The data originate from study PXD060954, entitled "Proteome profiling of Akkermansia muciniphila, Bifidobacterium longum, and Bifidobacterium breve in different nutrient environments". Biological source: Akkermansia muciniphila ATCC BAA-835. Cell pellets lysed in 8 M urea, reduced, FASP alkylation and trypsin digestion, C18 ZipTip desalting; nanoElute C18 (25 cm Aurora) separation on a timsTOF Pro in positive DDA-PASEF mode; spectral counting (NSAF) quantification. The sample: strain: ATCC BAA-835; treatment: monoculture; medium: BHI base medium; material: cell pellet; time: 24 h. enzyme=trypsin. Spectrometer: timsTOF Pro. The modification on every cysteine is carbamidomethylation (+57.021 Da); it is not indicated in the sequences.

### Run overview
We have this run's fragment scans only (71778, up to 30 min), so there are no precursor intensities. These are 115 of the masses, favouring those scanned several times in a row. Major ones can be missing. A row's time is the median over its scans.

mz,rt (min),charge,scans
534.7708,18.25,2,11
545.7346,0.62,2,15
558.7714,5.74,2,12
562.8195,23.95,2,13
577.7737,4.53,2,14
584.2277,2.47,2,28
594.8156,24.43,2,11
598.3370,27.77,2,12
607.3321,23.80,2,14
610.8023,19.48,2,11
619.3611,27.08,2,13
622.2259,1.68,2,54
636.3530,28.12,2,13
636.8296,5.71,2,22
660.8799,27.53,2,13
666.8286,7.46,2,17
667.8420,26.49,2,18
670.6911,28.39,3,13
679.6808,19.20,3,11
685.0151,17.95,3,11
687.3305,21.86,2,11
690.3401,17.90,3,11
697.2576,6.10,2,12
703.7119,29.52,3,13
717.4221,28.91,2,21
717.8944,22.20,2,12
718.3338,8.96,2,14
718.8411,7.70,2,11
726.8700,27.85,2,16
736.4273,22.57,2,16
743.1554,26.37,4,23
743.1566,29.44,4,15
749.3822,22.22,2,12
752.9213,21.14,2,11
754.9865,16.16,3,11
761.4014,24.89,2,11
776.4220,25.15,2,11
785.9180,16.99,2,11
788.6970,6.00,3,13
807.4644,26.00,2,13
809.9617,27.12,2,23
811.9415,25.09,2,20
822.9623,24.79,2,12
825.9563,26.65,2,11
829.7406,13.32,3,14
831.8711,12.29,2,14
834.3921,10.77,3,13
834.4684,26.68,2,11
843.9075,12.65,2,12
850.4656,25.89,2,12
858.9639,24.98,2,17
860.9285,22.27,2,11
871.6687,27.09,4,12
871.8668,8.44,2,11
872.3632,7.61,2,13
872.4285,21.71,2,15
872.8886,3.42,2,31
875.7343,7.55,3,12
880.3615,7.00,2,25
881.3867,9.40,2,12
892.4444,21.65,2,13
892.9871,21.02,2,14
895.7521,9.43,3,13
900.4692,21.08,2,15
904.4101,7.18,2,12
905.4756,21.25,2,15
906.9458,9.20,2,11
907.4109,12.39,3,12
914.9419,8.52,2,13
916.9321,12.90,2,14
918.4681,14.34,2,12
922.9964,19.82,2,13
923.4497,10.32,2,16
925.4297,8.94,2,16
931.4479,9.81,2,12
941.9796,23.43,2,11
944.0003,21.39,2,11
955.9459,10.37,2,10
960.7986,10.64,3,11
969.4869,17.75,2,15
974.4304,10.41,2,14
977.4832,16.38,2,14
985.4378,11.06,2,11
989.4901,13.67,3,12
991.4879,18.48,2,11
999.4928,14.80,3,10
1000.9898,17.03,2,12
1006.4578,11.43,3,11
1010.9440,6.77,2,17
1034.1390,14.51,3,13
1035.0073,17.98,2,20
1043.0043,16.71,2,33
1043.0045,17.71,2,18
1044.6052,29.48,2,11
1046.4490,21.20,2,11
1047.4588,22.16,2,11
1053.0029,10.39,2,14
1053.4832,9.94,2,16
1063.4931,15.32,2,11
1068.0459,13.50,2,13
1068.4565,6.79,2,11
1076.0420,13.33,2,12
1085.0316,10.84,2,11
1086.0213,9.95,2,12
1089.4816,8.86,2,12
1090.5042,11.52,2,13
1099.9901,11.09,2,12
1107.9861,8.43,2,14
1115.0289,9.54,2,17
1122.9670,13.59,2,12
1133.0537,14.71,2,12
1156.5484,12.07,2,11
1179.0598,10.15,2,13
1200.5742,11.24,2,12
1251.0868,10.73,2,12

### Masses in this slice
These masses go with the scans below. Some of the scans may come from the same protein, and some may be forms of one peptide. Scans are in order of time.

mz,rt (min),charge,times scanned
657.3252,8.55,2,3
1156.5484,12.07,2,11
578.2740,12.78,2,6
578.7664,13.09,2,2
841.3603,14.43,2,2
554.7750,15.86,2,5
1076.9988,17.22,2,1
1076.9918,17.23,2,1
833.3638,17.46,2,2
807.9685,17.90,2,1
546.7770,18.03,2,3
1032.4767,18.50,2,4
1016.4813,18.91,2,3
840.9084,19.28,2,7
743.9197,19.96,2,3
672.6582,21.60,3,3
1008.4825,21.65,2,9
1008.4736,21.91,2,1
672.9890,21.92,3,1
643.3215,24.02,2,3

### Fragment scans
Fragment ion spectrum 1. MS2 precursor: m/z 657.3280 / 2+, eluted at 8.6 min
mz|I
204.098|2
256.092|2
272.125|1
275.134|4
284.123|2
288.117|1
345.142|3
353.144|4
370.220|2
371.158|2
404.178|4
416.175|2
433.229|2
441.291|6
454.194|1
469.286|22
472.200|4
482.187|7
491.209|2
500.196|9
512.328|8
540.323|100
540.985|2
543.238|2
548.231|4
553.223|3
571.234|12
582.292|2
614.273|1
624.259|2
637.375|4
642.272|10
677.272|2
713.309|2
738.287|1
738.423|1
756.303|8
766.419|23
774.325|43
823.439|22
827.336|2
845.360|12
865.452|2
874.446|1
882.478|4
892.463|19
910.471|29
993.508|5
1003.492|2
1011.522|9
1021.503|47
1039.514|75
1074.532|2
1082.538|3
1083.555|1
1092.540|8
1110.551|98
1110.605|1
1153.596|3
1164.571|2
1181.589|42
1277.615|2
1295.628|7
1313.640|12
Best candidate: RVNVAPEGSEAAN
Match probability: 0.90
Protein: Large ribosomal subunit protein bL27 (rpmA, B2UNV3)
Fragment matches: 204.098 [y2], 272.125 [int. EAA], 275.134 [y3], 284.123 [int. PEG], 288.117 [int. SEA], 345.142 [int. GSEA], 370.220 [b3], 371.158 [int. PEGS], 404.178 [y4], 441.291 [a4], 469.286 [b4], 491.209 [y5], 500.196 [int. PEGSE], 512.328 [a5], 540.323 [b5], 548.231 [y6], 571.234 [int. PEGSEA], 582.292 [b12-18^2], 637.375 [b6], 677.272 [y7], 738.423 [a7], 766.419 [b7], 774.325 [y8], 823.439 [b8], 845.360 [y9], 882.478 [a9], 892.463 [b9-18], 910.471 [b9], 1011.522 [a10], 1021.503 [b10-18], 1039.514 [b10], 1092.540 [b11-18], 1110.551 [b11], 1153.596 [a12], 1164.571 [b12-17], 1181.589 [b12], 1313.640 [parent]

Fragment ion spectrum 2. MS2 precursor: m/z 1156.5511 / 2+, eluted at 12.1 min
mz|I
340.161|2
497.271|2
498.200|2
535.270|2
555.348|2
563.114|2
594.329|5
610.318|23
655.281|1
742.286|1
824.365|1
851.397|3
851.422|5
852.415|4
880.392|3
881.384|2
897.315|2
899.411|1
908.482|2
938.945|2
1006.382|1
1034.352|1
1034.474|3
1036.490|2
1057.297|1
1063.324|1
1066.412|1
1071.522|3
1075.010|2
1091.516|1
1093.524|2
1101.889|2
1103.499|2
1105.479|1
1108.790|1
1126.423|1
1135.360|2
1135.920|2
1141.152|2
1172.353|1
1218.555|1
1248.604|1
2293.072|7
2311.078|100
Best candidate: unidentified

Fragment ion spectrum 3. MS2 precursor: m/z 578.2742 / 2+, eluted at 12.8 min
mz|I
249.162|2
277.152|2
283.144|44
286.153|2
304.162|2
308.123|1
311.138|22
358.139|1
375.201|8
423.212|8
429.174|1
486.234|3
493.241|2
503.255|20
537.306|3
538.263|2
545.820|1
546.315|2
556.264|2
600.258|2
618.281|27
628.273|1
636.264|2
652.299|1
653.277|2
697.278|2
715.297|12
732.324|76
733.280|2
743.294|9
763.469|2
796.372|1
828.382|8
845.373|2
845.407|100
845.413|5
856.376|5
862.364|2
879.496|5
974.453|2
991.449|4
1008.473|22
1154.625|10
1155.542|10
Best candidate: FYLNDQAER
Match probability: 0.99
Protein: 5-oxopent-3-ene-1,2,5-tricarboxylate decarboxylase (Amuc_0064, B2ULC0)
Fragment matches: 277.152 [int. YL], 283.144 [a2], 286.153 [y2-18], 304.162 [y2], 311.138 [b2], 375.201 [y3], 423.212 [y7^2], 429.174 [int. NDQA], 486.234 [y4-17], 503.255 [y4], 538.263 [b4], 618.281 [y5], 636.264 [b5-17], 715.297 [y6-17], 732.324 [y6], 828.382 [y7-17], 845.413 [y7], 991.449 [y8-17], 1008.473 [y8], 1155.542 [parent]

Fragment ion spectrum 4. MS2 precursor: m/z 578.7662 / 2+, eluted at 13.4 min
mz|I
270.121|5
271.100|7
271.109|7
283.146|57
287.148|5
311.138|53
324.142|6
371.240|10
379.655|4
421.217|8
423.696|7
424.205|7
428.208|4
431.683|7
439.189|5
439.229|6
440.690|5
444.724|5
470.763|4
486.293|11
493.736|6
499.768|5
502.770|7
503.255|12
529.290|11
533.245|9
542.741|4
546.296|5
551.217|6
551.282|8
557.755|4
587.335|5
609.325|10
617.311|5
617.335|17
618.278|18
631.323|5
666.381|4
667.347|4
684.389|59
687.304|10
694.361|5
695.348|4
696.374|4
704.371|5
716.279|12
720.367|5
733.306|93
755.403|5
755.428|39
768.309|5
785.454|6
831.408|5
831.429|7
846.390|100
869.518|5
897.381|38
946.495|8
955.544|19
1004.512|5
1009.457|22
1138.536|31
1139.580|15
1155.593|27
Compared with scan 3, this peptide measures about 0.98 Da heavier. Shared peaks include that scan's b2, y4 and y5. Shifted by that mass, divided by the ion's charge: that scan's y6 to 733.306, y7 to 846.390, y7^2 to 423.696, y8 to 1009.457.
Best candidate: FYLN[Deamidated]DQAER
Match probability: 0.99
Protein: 5-oxopent-3-ene-1,2,5-tricarboxylate decarboxylase (Amuc_0064, B2ULC0)
Fragment matches: 283.146 [a2], 311.138 [b2], 423.696 [y7^2], 503.255 [y4], 618.278 [y5], 716.279 [y6-17], 733.306 [y6], 846.390 [y7], 1009.457 [y8]

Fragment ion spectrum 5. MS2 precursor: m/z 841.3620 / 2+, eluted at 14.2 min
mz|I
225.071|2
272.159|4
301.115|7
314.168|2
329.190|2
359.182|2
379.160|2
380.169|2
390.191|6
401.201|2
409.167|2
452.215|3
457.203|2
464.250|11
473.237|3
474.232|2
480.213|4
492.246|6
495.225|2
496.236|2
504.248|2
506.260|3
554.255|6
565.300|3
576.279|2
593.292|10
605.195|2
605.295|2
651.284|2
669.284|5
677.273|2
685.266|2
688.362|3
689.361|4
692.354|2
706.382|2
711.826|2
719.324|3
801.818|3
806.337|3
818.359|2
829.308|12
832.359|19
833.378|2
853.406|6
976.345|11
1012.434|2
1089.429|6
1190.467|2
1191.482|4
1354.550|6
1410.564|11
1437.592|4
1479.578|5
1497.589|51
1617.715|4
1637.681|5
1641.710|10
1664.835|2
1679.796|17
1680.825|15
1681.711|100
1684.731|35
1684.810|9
Best candidate: AISGYTLM[Oxidation]CDYSER
Match probability: 0.99
Protein: 5-oxopent-3-ene-1,2,5-tricarboxylate decarboxylase (Amuc_0064, B2ULC0)
Fragment matches: 272.159 [b3], 409.167 [int. SGYT], 464.250 [a5], 474.232 [b5-18], 492.246 [b5], 554.255 [y4], 593.292 [b6], 669.284 [y5], 677.273 [y10^2], 688.362 [b7-18], 706.382 [b7], 829.308 [y6], 832.359 [parent-18^2], 853.406 [b8], 976.345 [y7], 1089.429 [y8], 1190.467 [y9], 1410.564 [y11], 1479.578 [y12-18], 1497.589 [y12], 1681.711 [parent]

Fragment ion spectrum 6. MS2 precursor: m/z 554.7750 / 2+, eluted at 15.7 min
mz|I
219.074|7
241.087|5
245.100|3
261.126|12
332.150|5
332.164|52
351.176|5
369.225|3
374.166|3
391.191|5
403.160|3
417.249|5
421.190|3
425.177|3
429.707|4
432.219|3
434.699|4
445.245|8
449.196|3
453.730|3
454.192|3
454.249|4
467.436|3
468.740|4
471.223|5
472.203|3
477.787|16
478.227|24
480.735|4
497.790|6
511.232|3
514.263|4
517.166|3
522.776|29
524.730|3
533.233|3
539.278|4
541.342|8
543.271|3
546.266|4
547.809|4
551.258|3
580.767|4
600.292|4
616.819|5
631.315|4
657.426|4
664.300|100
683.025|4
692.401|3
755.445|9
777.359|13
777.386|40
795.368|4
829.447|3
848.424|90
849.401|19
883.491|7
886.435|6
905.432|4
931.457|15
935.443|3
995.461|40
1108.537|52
Best candidate: IM[Oxidation]ALWSESR
Match probability: 0.99
Protein: 5-oxopent-3-ene-1,2,5-tricarboxylate decarboxylase (Amuc_0064, B2ULC0)
Fragment matches: 261.126 [b2], 332.164 [b3], 374.166 [y3-17], 391.191 [y3], 403.160 [int. WSE], 417.249 [a4], 445.245 [b4], 478.227 [y4], 522.776 [parent-64^2], 546.266 [parent-17^2], 631.315 [b5], 664.300 [y5], 777.386 [y6], 848.424 [y7], 931.457 [y8-64], 995.461 [y8], 1108.537 [parent]

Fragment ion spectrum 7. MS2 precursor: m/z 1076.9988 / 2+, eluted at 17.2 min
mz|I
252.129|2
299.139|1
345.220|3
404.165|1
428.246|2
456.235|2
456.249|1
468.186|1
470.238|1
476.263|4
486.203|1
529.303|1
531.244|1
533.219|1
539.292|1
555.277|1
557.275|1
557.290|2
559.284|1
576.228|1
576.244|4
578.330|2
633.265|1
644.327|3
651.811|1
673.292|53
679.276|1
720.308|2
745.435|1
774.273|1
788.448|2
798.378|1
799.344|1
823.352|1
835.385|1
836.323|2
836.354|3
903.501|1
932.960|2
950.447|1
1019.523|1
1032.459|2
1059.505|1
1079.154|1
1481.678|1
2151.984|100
Best candidate: SPSAITSCSDVVLYPPGCDK
Match probability: 0.90
Protein: 5-oxopent-3-ene-1,2,5-tricarboxylate decarboxylase (Amuc_0064, B2ULC0)
Fragment matches: 404.165 [y3-18], 428.246 [a5], 456.249 [b5], 539.292 [b6-18], 557.290 [b6], 576.244 [y5], 644.327 [b7], 673.292 [y6], 836.354 [y7]

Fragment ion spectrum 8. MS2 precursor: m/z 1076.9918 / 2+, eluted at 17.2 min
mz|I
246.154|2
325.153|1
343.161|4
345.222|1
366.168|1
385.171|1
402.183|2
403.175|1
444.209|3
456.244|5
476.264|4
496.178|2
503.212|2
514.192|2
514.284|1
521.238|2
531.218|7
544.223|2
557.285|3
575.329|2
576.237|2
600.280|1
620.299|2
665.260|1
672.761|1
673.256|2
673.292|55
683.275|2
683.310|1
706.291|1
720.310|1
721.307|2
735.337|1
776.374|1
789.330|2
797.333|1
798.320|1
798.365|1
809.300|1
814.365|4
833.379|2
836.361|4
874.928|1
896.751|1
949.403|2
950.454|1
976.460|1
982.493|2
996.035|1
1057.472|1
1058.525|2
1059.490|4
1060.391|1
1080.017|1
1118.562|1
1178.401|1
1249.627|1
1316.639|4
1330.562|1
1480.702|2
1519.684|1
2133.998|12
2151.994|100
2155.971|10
The same precursor as scan 7 and at about the same time. The peaks in common include scan 7's b5, b6, y5, y6 and y7.
Best candidate: SPSAITSCSDVVLYPPGCDK
Match probability: 0.90
Protein: 5-oxopent-3-ene-1,2,5-tricarboxylate decarboxylase (Amuc_0064, B2ULC0)
Fragment matches: 325.153 [b4-18], 343.161 [b4], 456.244 [b5], 557.285 [b6], 576.237 [y5], 673.292 [y6], 836.361 [y7], 976.460 [y18-17^2], 1480.702 [b14]
Probable second peptide in the scan: GMVNETSIAETDNGGVVMVAR (2+, m/z 1075.51): 246.154 [y2], 345.222 [y3], 476.264 [y4], 531.218 [b5], 575.329 [y5], 1118.562 [y11]

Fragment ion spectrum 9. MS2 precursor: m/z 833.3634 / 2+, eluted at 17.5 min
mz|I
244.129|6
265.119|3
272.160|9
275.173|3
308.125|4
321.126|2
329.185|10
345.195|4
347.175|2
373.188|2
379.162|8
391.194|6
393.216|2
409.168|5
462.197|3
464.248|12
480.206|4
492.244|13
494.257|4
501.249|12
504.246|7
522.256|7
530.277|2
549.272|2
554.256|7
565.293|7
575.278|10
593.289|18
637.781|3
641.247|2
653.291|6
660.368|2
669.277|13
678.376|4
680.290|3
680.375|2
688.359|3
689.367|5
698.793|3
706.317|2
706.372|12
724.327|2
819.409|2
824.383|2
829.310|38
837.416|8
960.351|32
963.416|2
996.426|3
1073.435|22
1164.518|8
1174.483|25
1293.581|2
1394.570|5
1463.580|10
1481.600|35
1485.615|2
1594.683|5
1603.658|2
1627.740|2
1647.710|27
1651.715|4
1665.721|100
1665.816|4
Relative to scan 5, the neutral mass is about 16.00 Da lighter. The peaks in common include scan 5's b3, b5, b6, b7, y4, y5 and y6. Shifted by that mass: that scan's b8 to 837.416, y7 to 960.351, y8 to 1073.435, y9 to 1174.483, y11 to 1394.570.
Best candidate: AISGYTLMCDYSER
Match probability: 0.99
Protein: 5-oxopent-3-ene-1,2,5-tricarboxylate decarboxylase (Amuc_0064, B2ULC0)
Fragment matches: 265.119 [int. YT], 272.160 [b3], 308.125 [int. SGY], 329.185 [b4], 391.194 [y3], 409.168 [int. SGYT], 464.248 [a5], 492.244 [b5], 554.256 [y4], 565.293 [a6], 575.278 [b6-18], 593.289 [b6], 669.277 [y5], 678.376 [a7], 688.359 [b7-18], 706.372 [b7], 819.409 [b8-18], 829.310 [y6], 837.416 [b8], 960.351 [y7], 1073.435 [y8], 1174.483 [y9], 1394.570 [y11], 1463.580 [y12-18], 1481.600 [y12], 1594.683 [y13], 1665.721 [parent]
Probable second peptide in the scan: MAGLQPAGVCCEIMK (2+, m/z 832.88): 373.188 [b4], 501.249 [b5], 996.426 [y8], 1164.518 [y10]

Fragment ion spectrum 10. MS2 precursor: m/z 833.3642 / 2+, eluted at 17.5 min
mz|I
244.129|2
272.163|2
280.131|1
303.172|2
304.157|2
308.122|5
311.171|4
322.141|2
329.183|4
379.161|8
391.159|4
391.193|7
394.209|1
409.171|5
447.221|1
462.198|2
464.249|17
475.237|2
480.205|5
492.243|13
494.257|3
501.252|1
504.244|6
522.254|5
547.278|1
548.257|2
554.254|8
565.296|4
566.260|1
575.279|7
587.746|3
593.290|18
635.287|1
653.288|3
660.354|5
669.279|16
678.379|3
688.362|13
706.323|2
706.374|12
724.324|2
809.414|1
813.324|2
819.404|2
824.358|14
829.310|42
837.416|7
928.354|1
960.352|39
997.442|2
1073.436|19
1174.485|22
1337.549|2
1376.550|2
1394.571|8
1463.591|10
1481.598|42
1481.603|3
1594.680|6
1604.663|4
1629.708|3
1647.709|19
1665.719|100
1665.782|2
Same precursor as scan 9 and at about the same time. Recurring here: that scan's y5, y6, y7, y8, y9, y11, y12 and y13.
Best candidate: AISGYTLMCDYSER
Match probability: 0.99
Protein: 5-oxopent-3-ene-1,2,5-tricarboxylate decarboxylase (Amuc_0064, B2ULC0)
Fragment matches: 272.163 [b3], 304.157 [y2], 308.122 [int. SGY], 311.171 [b4-18], 322.141 [int. GYT], 329.183 [b4], 391.193 [y3], 409.171 [int. SGYT], 464.249 [a5], 492.243 [b5], 554.254 [y4], 565.296 [a6], 575.279 [b6-18], 587.746 [y9^2], 593.290 [b6], 669.279 [y5], 678.379 [a7], 688.362 [b7-18], 706.374 [b7], 819.404 [b8-18], 824.358 [parent-18^2], 829.310 [y6], 837.416 [b8], 960.352 [y7], 997.442 [b9], 1073.436 [y8], 1174.485 [y9], 1337.549 [y10], 1376.550 [y11-18], 1394.571 [y11], 1463.591 [y12-18], 1481.603 [y12], 1594.680 [y13], 1665.719 [parent]

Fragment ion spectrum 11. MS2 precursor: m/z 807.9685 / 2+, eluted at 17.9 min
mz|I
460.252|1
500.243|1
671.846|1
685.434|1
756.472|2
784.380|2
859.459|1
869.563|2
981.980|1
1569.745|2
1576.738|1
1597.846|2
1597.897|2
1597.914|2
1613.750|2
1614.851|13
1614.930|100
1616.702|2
Best candidate: KFGGQEVIAGNIIIR
Match probability: 0.60
Protein: Large ribosomal subunit protein bL27 (rpmA, B2UNV3), if the peptide is right
Fragment matches: 685.434 [y6], 756.472 [y7], 859.459 [b8], 869.563 [y8], 1614.930 [parent]

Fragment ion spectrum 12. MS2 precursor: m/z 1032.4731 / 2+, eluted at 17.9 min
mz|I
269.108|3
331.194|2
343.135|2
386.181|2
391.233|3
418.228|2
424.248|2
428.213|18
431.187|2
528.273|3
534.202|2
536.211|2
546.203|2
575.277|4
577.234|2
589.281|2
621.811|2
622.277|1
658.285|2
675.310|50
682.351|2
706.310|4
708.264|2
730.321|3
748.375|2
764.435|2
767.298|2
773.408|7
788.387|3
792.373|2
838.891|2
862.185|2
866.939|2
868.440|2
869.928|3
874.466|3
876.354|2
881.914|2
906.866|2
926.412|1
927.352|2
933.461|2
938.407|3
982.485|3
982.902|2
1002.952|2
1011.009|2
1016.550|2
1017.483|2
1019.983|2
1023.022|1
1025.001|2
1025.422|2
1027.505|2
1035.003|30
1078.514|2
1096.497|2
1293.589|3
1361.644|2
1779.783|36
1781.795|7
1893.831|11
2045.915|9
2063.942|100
Best candidate: AVNPEW[Dioxidation]M[Oxidation]IDTALPCSPSK
Match probability: 0.40
Protein: 5-oxopent-3-ene-1,2,5-tricarboxylate decarboxylase (Amuc_0064, B2ULC0), if the peptide is right
Fragment matches: 331.194 [y3], 418.228 [y4], 658.285 [y6-17], 675.310 [y6], 788.387 [y7], 876.354 [b7], 938.407 [y16-18^2], 1779.783 [y15], 1893.831 [y16], 2063.942 [parent]

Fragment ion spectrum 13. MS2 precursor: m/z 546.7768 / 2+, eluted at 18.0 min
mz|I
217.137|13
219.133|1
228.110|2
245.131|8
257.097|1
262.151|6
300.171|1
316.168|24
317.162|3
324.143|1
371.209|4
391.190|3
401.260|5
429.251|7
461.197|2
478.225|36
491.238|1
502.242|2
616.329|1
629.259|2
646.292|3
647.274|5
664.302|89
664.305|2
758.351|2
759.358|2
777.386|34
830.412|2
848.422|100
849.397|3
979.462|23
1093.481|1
Compared with scan 6, the neutral mass is about 16.00 Da lighter. The peaks in common include that scan's y3, y4, y5, y6 and y7. Moved by the same mass: that scan's b2 to 245.131, b3 to 316.168, b4 to 429.251, y8 to 979.462.
Best candidate: IMALWSESR
Match probability: 0.99
Protein: 5-oxopent-3-ene-1,2,5-tricarboxylate decarboxylase (Amuc_0064, B2ULC0)
Fragment matches: 217.137 [a2], 245.131 [b2], 262.151 [y2], 300.171 [int. LW], 316.168 [b3], 324.143 [y5-17^2], 371.209 [int. ALW], 391.190 [y3], 401.260 [a4], 429.251 [b4], 461.197 [y4-17], 478.225 [y4], 646.292 [y5-18], 647.274 [y5-17], 664.305 [y5], 777.386 [y6], 830.412 [y7-18], 848.422 [y7], 979.462 [y8]

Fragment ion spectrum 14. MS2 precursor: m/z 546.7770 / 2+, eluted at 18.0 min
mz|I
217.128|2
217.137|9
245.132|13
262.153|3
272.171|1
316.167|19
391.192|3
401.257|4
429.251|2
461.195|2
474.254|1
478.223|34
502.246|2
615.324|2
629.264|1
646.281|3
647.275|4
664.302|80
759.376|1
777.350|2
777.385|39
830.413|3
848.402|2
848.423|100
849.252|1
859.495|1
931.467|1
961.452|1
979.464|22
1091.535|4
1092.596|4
Same precursor as scan 13 and at about the same time. The peaks in common include that scan's b4, y2, y3, y4, y5, y6, y7 and y8.
Best candidate: IMALWSESR
Match probability: 0.99
Protein: 5-oxopent-3-ene-1,2,5-tricarboxylate decarboxylase (Amuc_0064, B2ULC0)
Fragment matches: 217.137 [a2], 245.132 [b2], 262.153 [y2], 316.167 [b3], 391.192 [y3], 401.257 [a4], 429.251 [b4], 461.195 [y4-17], 478.223 [y4], 502.246 [int. MALW], 615.324 [b5], 647.275 [y5-17], 664.302 [y5], 759.376 [y6-18], 777.385 [y6], 830.413 [y7-18], 848.423 [y7], 961.452 [y8-18], 979.464 [y8]

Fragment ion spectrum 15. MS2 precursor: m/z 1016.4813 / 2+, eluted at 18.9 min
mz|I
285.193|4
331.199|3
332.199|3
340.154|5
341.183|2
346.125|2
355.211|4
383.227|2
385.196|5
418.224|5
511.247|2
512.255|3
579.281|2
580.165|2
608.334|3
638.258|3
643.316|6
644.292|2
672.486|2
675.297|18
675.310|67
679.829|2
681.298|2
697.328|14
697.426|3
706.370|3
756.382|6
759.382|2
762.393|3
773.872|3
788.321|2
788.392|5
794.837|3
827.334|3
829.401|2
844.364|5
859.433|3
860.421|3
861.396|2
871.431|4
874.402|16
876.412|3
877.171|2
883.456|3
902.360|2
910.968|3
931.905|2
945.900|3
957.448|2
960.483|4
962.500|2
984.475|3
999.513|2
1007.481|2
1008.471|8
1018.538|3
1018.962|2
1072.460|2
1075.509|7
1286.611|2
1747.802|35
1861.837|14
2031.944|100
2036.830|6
Best candidate: AVNPEWM[Oxidation]IDTALPCSPSK
Match probability: 0.99
Protein: 5-oxopent-3-ene-1,2,5-tricarboxylate decarboxylase (Amuc_0064, B2ULC0)
Fragment matches: 331.199 [y3], 383.227 [int. TALP], 418.224 [y4], 511.247 [b5], 675.310 [y6], 697.328 [b6], 788.321 [int. PEWM[Oxidation]ID], 788.392 [y7], 827.334 [b7-17], 844.364 [b7], 859.433 [y8], 874.402 [y15^2], 957.448 [b8], 960.483 [y9], 984.475 [parent-64^2], 1007.481 [parent-18^2], 1008.471 [b9-64], 1072.460 [b9], 1075.509 [y10], 1747.802 [y15], 1861.837 [y16], 2031.944 [parent]

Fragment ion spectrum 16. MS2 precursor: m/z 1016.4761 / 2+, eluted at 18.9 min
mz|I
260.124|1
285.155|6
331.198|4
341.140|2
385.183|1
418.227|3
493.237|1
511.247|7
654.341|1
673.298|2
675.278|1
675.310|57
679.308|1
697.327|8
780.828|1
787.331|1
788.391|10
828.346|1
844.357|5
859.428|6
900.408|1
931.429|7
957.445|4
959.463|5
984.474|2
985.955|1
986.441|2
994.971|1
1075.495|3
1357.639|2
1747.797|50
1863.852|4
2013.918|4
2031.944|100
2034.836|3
Same precursor as scan 15 and at about the same time. Recurring here: that scan's b8, y3, y4, y6, y7, y8, y10 and y15.
Best candidate: AVNPEWM[Oxidation]IDTALPCSPSK
Match probability: 0.99
Protein: 5-oxopent-3-ene-1,2,5-tricarboxylate decarboxylase (Amuc_0064, B2ULC0)
Fragment matches: 285.155 [b3], 331.198 [y3], 418.227 [y4], 493.237 [b5-18], 511.247 [b5], 673.298 [int. PEWM[Oxidation]I], 675.310 [y6], 679.308 [b6-18], 697.327 [b6], 788.391 [y7], 844.357 [b7], 859.428 [y8], 931.429 [y16^2], 957.445 [b8], 984.474 [parent-64^2], 1075.495 [y10], 1357.639 [b12], 1747.797 [y15], 2031.944 [parent]

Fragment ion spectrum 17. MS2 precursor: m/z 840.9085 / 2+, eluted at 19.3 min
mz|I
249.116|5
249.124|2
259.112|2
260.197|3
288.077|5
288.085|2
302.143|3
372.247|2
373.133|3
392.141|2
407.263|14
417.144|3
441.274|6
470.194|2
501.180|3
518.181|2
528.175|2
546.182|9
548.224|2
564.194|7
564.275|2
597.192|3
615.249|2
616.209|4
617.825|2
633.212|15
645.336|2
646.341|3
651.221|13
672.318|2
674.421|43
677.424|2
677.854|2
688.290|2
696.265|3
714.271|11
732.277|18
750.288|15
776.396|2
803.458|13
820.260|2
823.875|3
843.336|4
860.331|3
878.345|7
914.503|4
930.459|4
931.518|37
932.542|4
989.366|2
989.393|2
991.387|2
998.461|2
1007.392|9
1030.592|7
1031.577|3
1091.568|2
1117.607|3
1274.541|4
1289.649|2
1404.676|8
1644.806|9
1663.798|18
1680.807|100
Best candidate: EFDGDSVQEPAVFLK
Match probability: 0.99
Protein: 5-oxopent-3-ene-1,2,5-tricarboxylate decarboxylase (Amuc_0064, B2ULC0)
Fragment matches: 249.124 [a2], 260.197 [y2], 392.141 [b3], 407.263 [y3], 546.182 [b5-18], 564.194 [b5], 633.212 [b6-18], 645.336 [y12^2], 651.221 [b6], 674.421 [y6], 732.277 [b7-18], 750.288 [b7], 776.396 [y14^2], 803.458 [y7], 860.331 [b8-18], 878.345 [b8], 914.503 [y8-17], 931.518 [y8], 989.393 [b9-18], 1007.392 [b9], 1030.592 [y9], 1117.607 [y10], 1274.541 [b12], 1289.649 [y12], 1404.676 [y13], 1680.807 [parent]

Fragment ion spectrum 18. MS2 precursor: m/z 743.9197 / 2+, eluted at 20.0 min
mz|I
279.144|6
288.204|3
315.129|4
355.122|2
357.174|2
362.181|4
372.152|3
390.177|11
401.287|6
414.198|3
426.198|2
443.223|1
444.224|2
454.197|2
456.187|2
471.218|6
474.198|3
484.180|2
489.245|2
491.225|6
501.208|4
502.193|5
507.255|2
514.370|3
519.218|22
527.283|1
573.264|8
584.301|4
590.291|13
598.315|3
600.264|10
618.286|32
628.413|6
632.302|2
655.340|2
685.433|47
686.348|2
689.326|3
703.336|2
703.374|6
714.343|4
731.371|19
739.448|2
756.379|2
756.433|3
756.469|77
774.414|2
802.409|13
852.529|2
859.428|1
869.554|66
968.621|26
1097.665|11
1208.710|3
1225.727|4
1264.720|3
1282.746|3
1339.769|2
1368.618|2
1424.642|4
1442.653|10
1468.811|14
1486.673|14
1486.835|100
Best candidate: FGGQEVIAGNIIIR
Match probability: 0.99
Protein: Large ribosomal subunit protein bL27 (rpmA, B2UNV3)
Fragment matches: 288.204 [y2], 315.129 [int. GQE], 357.174 [int. QEV], 362.181 [a4], 372.152 [int. GGQE], 390.177 [b4], 401.287 [y3], 414.198 [int. GQEV], 491.225 [a5], 501.208 [b5-18], 502.193 [b5-17], 514.370 [y4], 519.218 [b5], 590.291 [a6], 618.286 [b6], 628.413 [y5], 685.433 [y6], 703.374 [a7], 714.343 [b7-17], 731.371 [b7], 739.448 [y7-17], 756.469 [y7], 774.414 [a8], 802.409 [b8], 852.529 [y8-17], 859.428 [b9], 869.554 [y8], 968.621 [y9], 1097.665 [y10], 1208.710 [y11-17], 1225.727 [y11], 1282.746 [y12], 1339.769 [y13], 1486.835 [parent]

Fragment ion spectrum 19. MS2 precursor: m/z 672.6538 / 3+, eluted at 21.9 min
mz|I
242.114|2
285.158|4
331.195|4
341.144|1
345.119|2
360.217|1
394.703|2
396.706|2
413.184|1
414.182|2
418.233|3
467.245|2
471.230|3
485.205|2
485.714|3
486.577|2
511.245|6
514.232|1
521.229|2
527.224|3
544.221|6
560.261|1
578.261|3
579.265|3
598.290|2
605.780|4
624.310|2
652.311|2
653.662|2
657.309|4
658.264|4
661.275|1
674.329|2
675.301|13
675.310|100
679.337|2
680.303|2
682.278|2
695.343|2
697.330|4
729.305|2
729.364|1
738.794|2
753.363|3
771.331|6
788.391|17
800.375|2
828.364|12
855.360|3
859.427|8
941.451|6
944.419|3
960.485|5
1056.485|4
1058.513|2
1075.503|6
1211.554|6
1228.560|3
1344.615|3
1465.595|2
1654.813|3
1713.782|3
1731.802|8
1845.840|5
Relative to scan 16, the neutral mass is about 16.00 Da lighter. Recurring here: scan 16's b5, b6, y3, y4, y6, y7, y8 and y10. Moved by the same mass: scan 16's b7 to 828.364, b8 to 941.451, y15 to 1731.802.
Best candidate: AVNPEWMIDTALPCSPSK
Match probability: 0.99
Protein: 5-oxopent-3-ene-1,2,5-tricarboxylate decarboxylase (Amuc_0064, B2ULC0)
Fragment matches: 285.158 [b3], 331.195 [y3], 341.144 [int. NPE], 345.119 [int. PCS], 394.703 [y7^2], 418.233 [y4], 511.245 [b5], 527.224 [int. NPEW], 544.221 [int. PEWM], 578.261 [y5], 657.309 [y6-18], 675.310 [y6], 680.303 [b6-17], 697.330 [b6], 753.363 [y13^2], 788.391 [y7], 800.375 [a7], 828.364 [b7], 859.427 [y8], 941.451 [b8], 960.485 [y9], 1056.485 [b9], 1075.503 [y10], 1211.554 [b11-17], 1228.560 [b11], 1713.782 [y15-18], 1731.802 [y15], 1845.840 [y16]

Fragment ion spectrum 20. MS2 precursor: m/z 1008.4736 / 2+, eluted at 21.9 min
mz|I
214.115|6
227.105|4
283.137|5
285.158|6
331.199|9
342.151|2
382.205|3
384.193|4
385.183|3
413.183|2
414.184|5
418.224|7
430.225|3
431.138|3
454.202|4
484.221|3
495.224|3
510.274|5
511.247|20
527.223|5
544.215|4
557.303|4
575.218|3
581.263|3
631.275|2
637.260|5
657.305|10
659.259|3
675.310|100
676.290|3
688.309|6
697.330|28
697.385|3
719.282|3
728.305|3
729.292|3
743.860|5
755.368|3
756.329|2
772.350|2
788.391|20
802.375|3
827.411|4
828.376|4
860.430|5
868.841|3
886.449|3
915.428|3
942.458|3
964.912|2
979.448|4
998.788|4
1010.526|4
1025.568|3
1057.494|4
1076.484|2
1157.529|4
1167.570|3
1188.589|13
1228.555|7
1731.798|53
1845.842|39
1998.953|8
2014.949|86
Same neutral mass as scan 19, in a different charge state and at about the same time. The peaks in common include that scan's b7, b11, y3, y4, y6, y7, y15 and y16.
Best candidate: AVNPEWMIDTALPCSPSK
Match probability: 0.90
Protein: 5-oxopent-3-ene-1,2,5-tricarboxylate decarboxylase (Amuc_0064, B2ULC0)
Fragment matches: 285.158 [b3], 331.199 [y3], 382.205 [b4], 413.183 [int. PEW], 418.224 [y4], 511.247 [b5], 527.223 [int. NPEW], 657.305 [y6-18], 675.310 [y6], 697.330 [b6], 788.391 [y7], 828.376 [b7], 942.458 [y9-18], 1057.494 [y10-18], 1157.529 [b10], 1188.589 [y11], 1228.555 [b11], 1731.798 [y15], 1845.842 [y16]

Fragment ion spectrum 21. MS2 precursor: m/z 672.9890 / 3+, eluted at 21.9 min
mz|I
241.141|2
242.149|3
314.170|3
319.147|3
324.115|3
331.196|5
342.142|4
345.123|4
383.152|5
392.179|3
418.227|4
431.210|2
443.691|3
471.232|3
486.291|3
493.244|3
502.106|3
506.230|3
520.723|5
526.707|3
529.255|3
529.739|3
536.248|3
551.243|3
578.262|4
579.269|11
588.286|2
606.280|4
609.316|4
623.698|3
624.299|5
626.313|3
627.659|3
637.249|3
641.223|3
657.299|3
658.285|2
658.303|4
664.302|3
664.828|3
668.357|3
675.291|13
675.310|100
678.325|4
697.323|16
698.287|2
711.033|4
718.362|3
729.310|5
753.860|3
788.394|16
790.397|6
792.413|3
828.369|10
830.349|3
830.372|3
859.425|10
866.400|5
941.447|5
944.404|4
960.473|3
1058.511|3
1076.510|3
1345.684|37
Best candidate: AVNPEWMIDTALPCSPSK with an M+1 precursor
Match probability: 0.90
Protein: 5-oxopent-3-ene-1,2,5-tricarboxylate decarboxylase (Amuc_0064, B2ULC0)
Fragment matches: 314.170 [y3-17], 331.196 [y3], 345.123 [int. PCS], 418.227 [y4], 431.210 [int. WMI], 493.244 [b5-18], 529.255 [y10-18^2], 529.739 [y10-17^2], 578.262 [y5], 579.269 [y5 M+1], 657.299 [y6-18], 658.285 [y6-17], 658.303 [y6-18 M+1], 675.310 [y6], 697.323 [b6], 788.394 [y7], 828.369 [b7], 859.425 [y8], 866.400 [y15^2], 941.447 [b8], 960.473 [y9]

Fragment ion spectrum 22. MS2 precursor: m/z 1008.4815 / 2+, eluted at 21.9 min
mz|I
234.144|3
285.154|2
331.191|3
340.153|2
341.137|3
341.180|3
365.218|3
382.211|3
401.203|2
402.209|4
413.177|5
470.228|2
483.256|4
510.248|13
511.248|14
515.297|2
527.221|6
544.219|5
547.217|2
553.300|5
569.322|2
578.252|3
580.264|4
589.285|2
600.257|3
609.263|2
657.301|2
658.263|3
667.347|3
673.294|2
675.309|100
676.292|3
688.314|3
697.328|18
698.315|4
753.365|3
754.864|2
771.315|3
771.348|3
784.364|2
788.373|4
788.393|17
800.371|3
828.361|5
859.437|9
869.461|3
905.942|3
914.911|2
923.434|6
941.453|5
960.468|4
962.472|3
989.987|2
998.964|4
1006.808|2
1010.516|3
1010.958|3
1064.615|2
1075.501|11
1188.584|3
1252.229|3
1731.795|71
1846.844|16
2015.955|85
Same neutral mass as scan 19, in a different charge state and at about the same time. The peaks in common include that scan's y5, y6, y7, y8, y9, y10, y13^2 and y15.
Best candidate: AVNPEWMIDTALPCSPSK
Match probability: 0.99
Protein: 5-oxopent-3-ene-1,2,5-tricarboxylate decarboxylase (Amuc_0064, B2ULC0)
Fragment matches: 234.144 [y2], 285.154 [b3], 331.191 [y3], 382.211 [b4], 401.203 [y4-17], 413.177 [int. PEW], 483.256 [a5], 511.248 [b5], 527.221 [int. NPEW], 544.219 [int. PEWM], 578.252 [y5], 657.301 [y6-18], 675.309 [y6], 697.328 [b6], 753.365 [y13^2], 788.393 [y7], 800.371 [a7], 828.361 [b7], 859.437 [y8], 914.911 [y16-17^2], 923.434 [y16^2], 941.453 [b8], 960.468 [y9], 1075.501 [y10], 1188.584 [y11], 1731.795 [y15], 2015.955 [parent]

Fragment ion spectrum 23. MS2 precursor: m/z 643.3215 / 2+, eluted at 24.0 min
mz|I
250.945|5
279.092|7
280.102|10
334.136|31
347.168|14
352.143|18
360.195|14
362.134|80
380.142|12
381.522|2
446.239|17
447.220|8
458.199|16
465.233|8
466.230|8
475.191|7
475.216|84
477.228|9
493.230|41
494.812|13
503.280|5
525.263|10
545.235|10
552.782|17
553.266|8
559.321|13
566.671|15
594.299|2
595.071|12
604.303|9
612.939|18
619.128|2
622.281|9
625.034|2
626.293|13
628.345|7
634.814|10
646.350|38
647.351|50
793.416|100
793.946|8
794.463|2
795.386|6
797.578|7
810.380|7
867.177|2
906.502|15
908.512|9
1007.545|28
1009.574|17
Best candidate: DYTIFSLVDGR
Match probability: 0.99
Protein: Large ribosomal subunit protein bL27 (rpmA, B2UNV3)
Fragment matches: 347.168 [y3], 362.134 [b3-18], 380.142 [b3], 446.239 [y4], 465.233 [a4], 475.216 [b4-18], 493.230 [b4], 559.321 [y5], 622.281 [b5-18], 628.345 [y6-18], 634.814 [parent-17^2], 646.350 [y6], 793.416 [y7], 906.502 [y8], 1007.545 [y9]

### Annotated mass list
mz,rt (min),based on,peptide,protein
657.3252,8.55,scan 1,RVNVAPEGSEAAN,rpmA
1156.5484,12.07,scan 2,unlabelled,-
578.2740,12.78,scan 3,FYLNDQAER,"5-oxopent-3-ene-1,2,5-tricarboxylate decarboxylase (B2ULC0)"
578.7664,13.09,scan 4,FYLN[Deamidated]DQAER,"5-oxopent-3-ene-1,2,5-tricarboxylate decarboxylase (B2ULC0)"
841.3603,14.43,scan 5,AISGYTLM[Oxidation]CDYSER,"5-oxopent-3-ene-1,2,5-tricarboxylate decarboxylase (B2ULC0)"
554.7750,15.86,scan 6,IM[Oxidation]ALWSESR,"5-oxopent-3-ene-1,2,5-tricarboxylate decarboxylase (B2ULC0)"
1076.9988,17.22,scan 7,SPSAITSCSDVVLYPPGCDK,"5-oxopent-3-ene-1,2,5-tricarboxylate decarboxylase (B2ULC0)"
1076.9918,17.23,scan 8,SPSAITSCSDVVLYPPGCDK,"5-oxopent-3-ene-1,2,5-tricarboxylate decarboxylase (B2ULC0)"
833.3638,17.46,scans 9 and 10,AISGYTLMCDYSER,"5-oxopent-3-ene-1,2,5-tricarboxylate decarboxylase (B2ULC0)"
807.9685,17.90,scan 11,KFGGQEVIAGNIIIR (uncertain),"rpmA, if the peptide is right"
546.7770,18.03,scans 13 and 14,IMALWSESR,"5-oxopent-3-ene-1,2,5-tricarboxylate decarboxylase (B2ULC0)"
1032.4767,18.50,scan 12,AVNPEW[Dioxidation]M[Oxidation]IDTALPCSPSK (only a guess),"5-oxopent-3-ene-1,2,5-tricarboxylate decarboxylase (B2ULC0), if the peptide is right"
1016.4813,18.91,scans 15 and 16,AVNPEWM[Oxidation]IDTALPCSPSK,"5-oxopent-3-ene-1,2,5-tricarboxylate decarboxylase (B2ULC0)"
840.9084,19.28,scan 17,EFDGDSVQEPAVFLK,"5-oxopent-3-ene-1,2,5-tricarboxylate decarboxylase (B2ULC0)"
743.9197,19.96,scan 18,FGGQEVIAGNIIIR,rpmA
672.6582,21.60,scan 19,AVNPEWMIDTALPCSPSK,"5-oxopent-3-ene-1,2,5-tricarboxylate decarboxylase (B2ULC0)"
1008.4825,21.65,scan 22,AVNPEWMIDTALPCSPSK,"5-oxopent-3-ene-1,2,5-tricarboxylate decarboxylase (B2ULC0)"
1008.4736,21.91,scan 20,AVNPEWMIDTALPCSPSK,"5-oxopent-3-ene-1,2,5-tricarboxylate decarboxylase (B2ULC0)"
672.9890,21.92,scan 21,AVNPEWMIDTALPCSPSK with an M+1 precursor,"5-oxopent-3-ene-1,2,5-tricarboxylate decarboxylase (B2ULC0)"
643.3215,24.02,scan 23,DYTIFSLVDGR,rpmA

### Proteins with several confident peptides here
- Scans 1, 18 and 23: 3 peptides of Large ribosomal subunit protein bL27 (rpmA, B2UNV3). These scans cover residues 26-39, 56-66 and 75-87 of its 87 residues. Scan 11 may belong here too.
- Scans 3, 4, 5, 6, 7, 8, 9, 10, 13, 14, 15, 16, 17, 19, 20, 21 and 22: 6 peptides of 5-oxopent-3-ene-1,2,5-tricarboxylate decarboxylase (Amuc_0064, B2ULC0). These scans cover residues 5-22, 64-81, 95-129 and 155-168 of its 292 residues. Scan 12 may belong here too.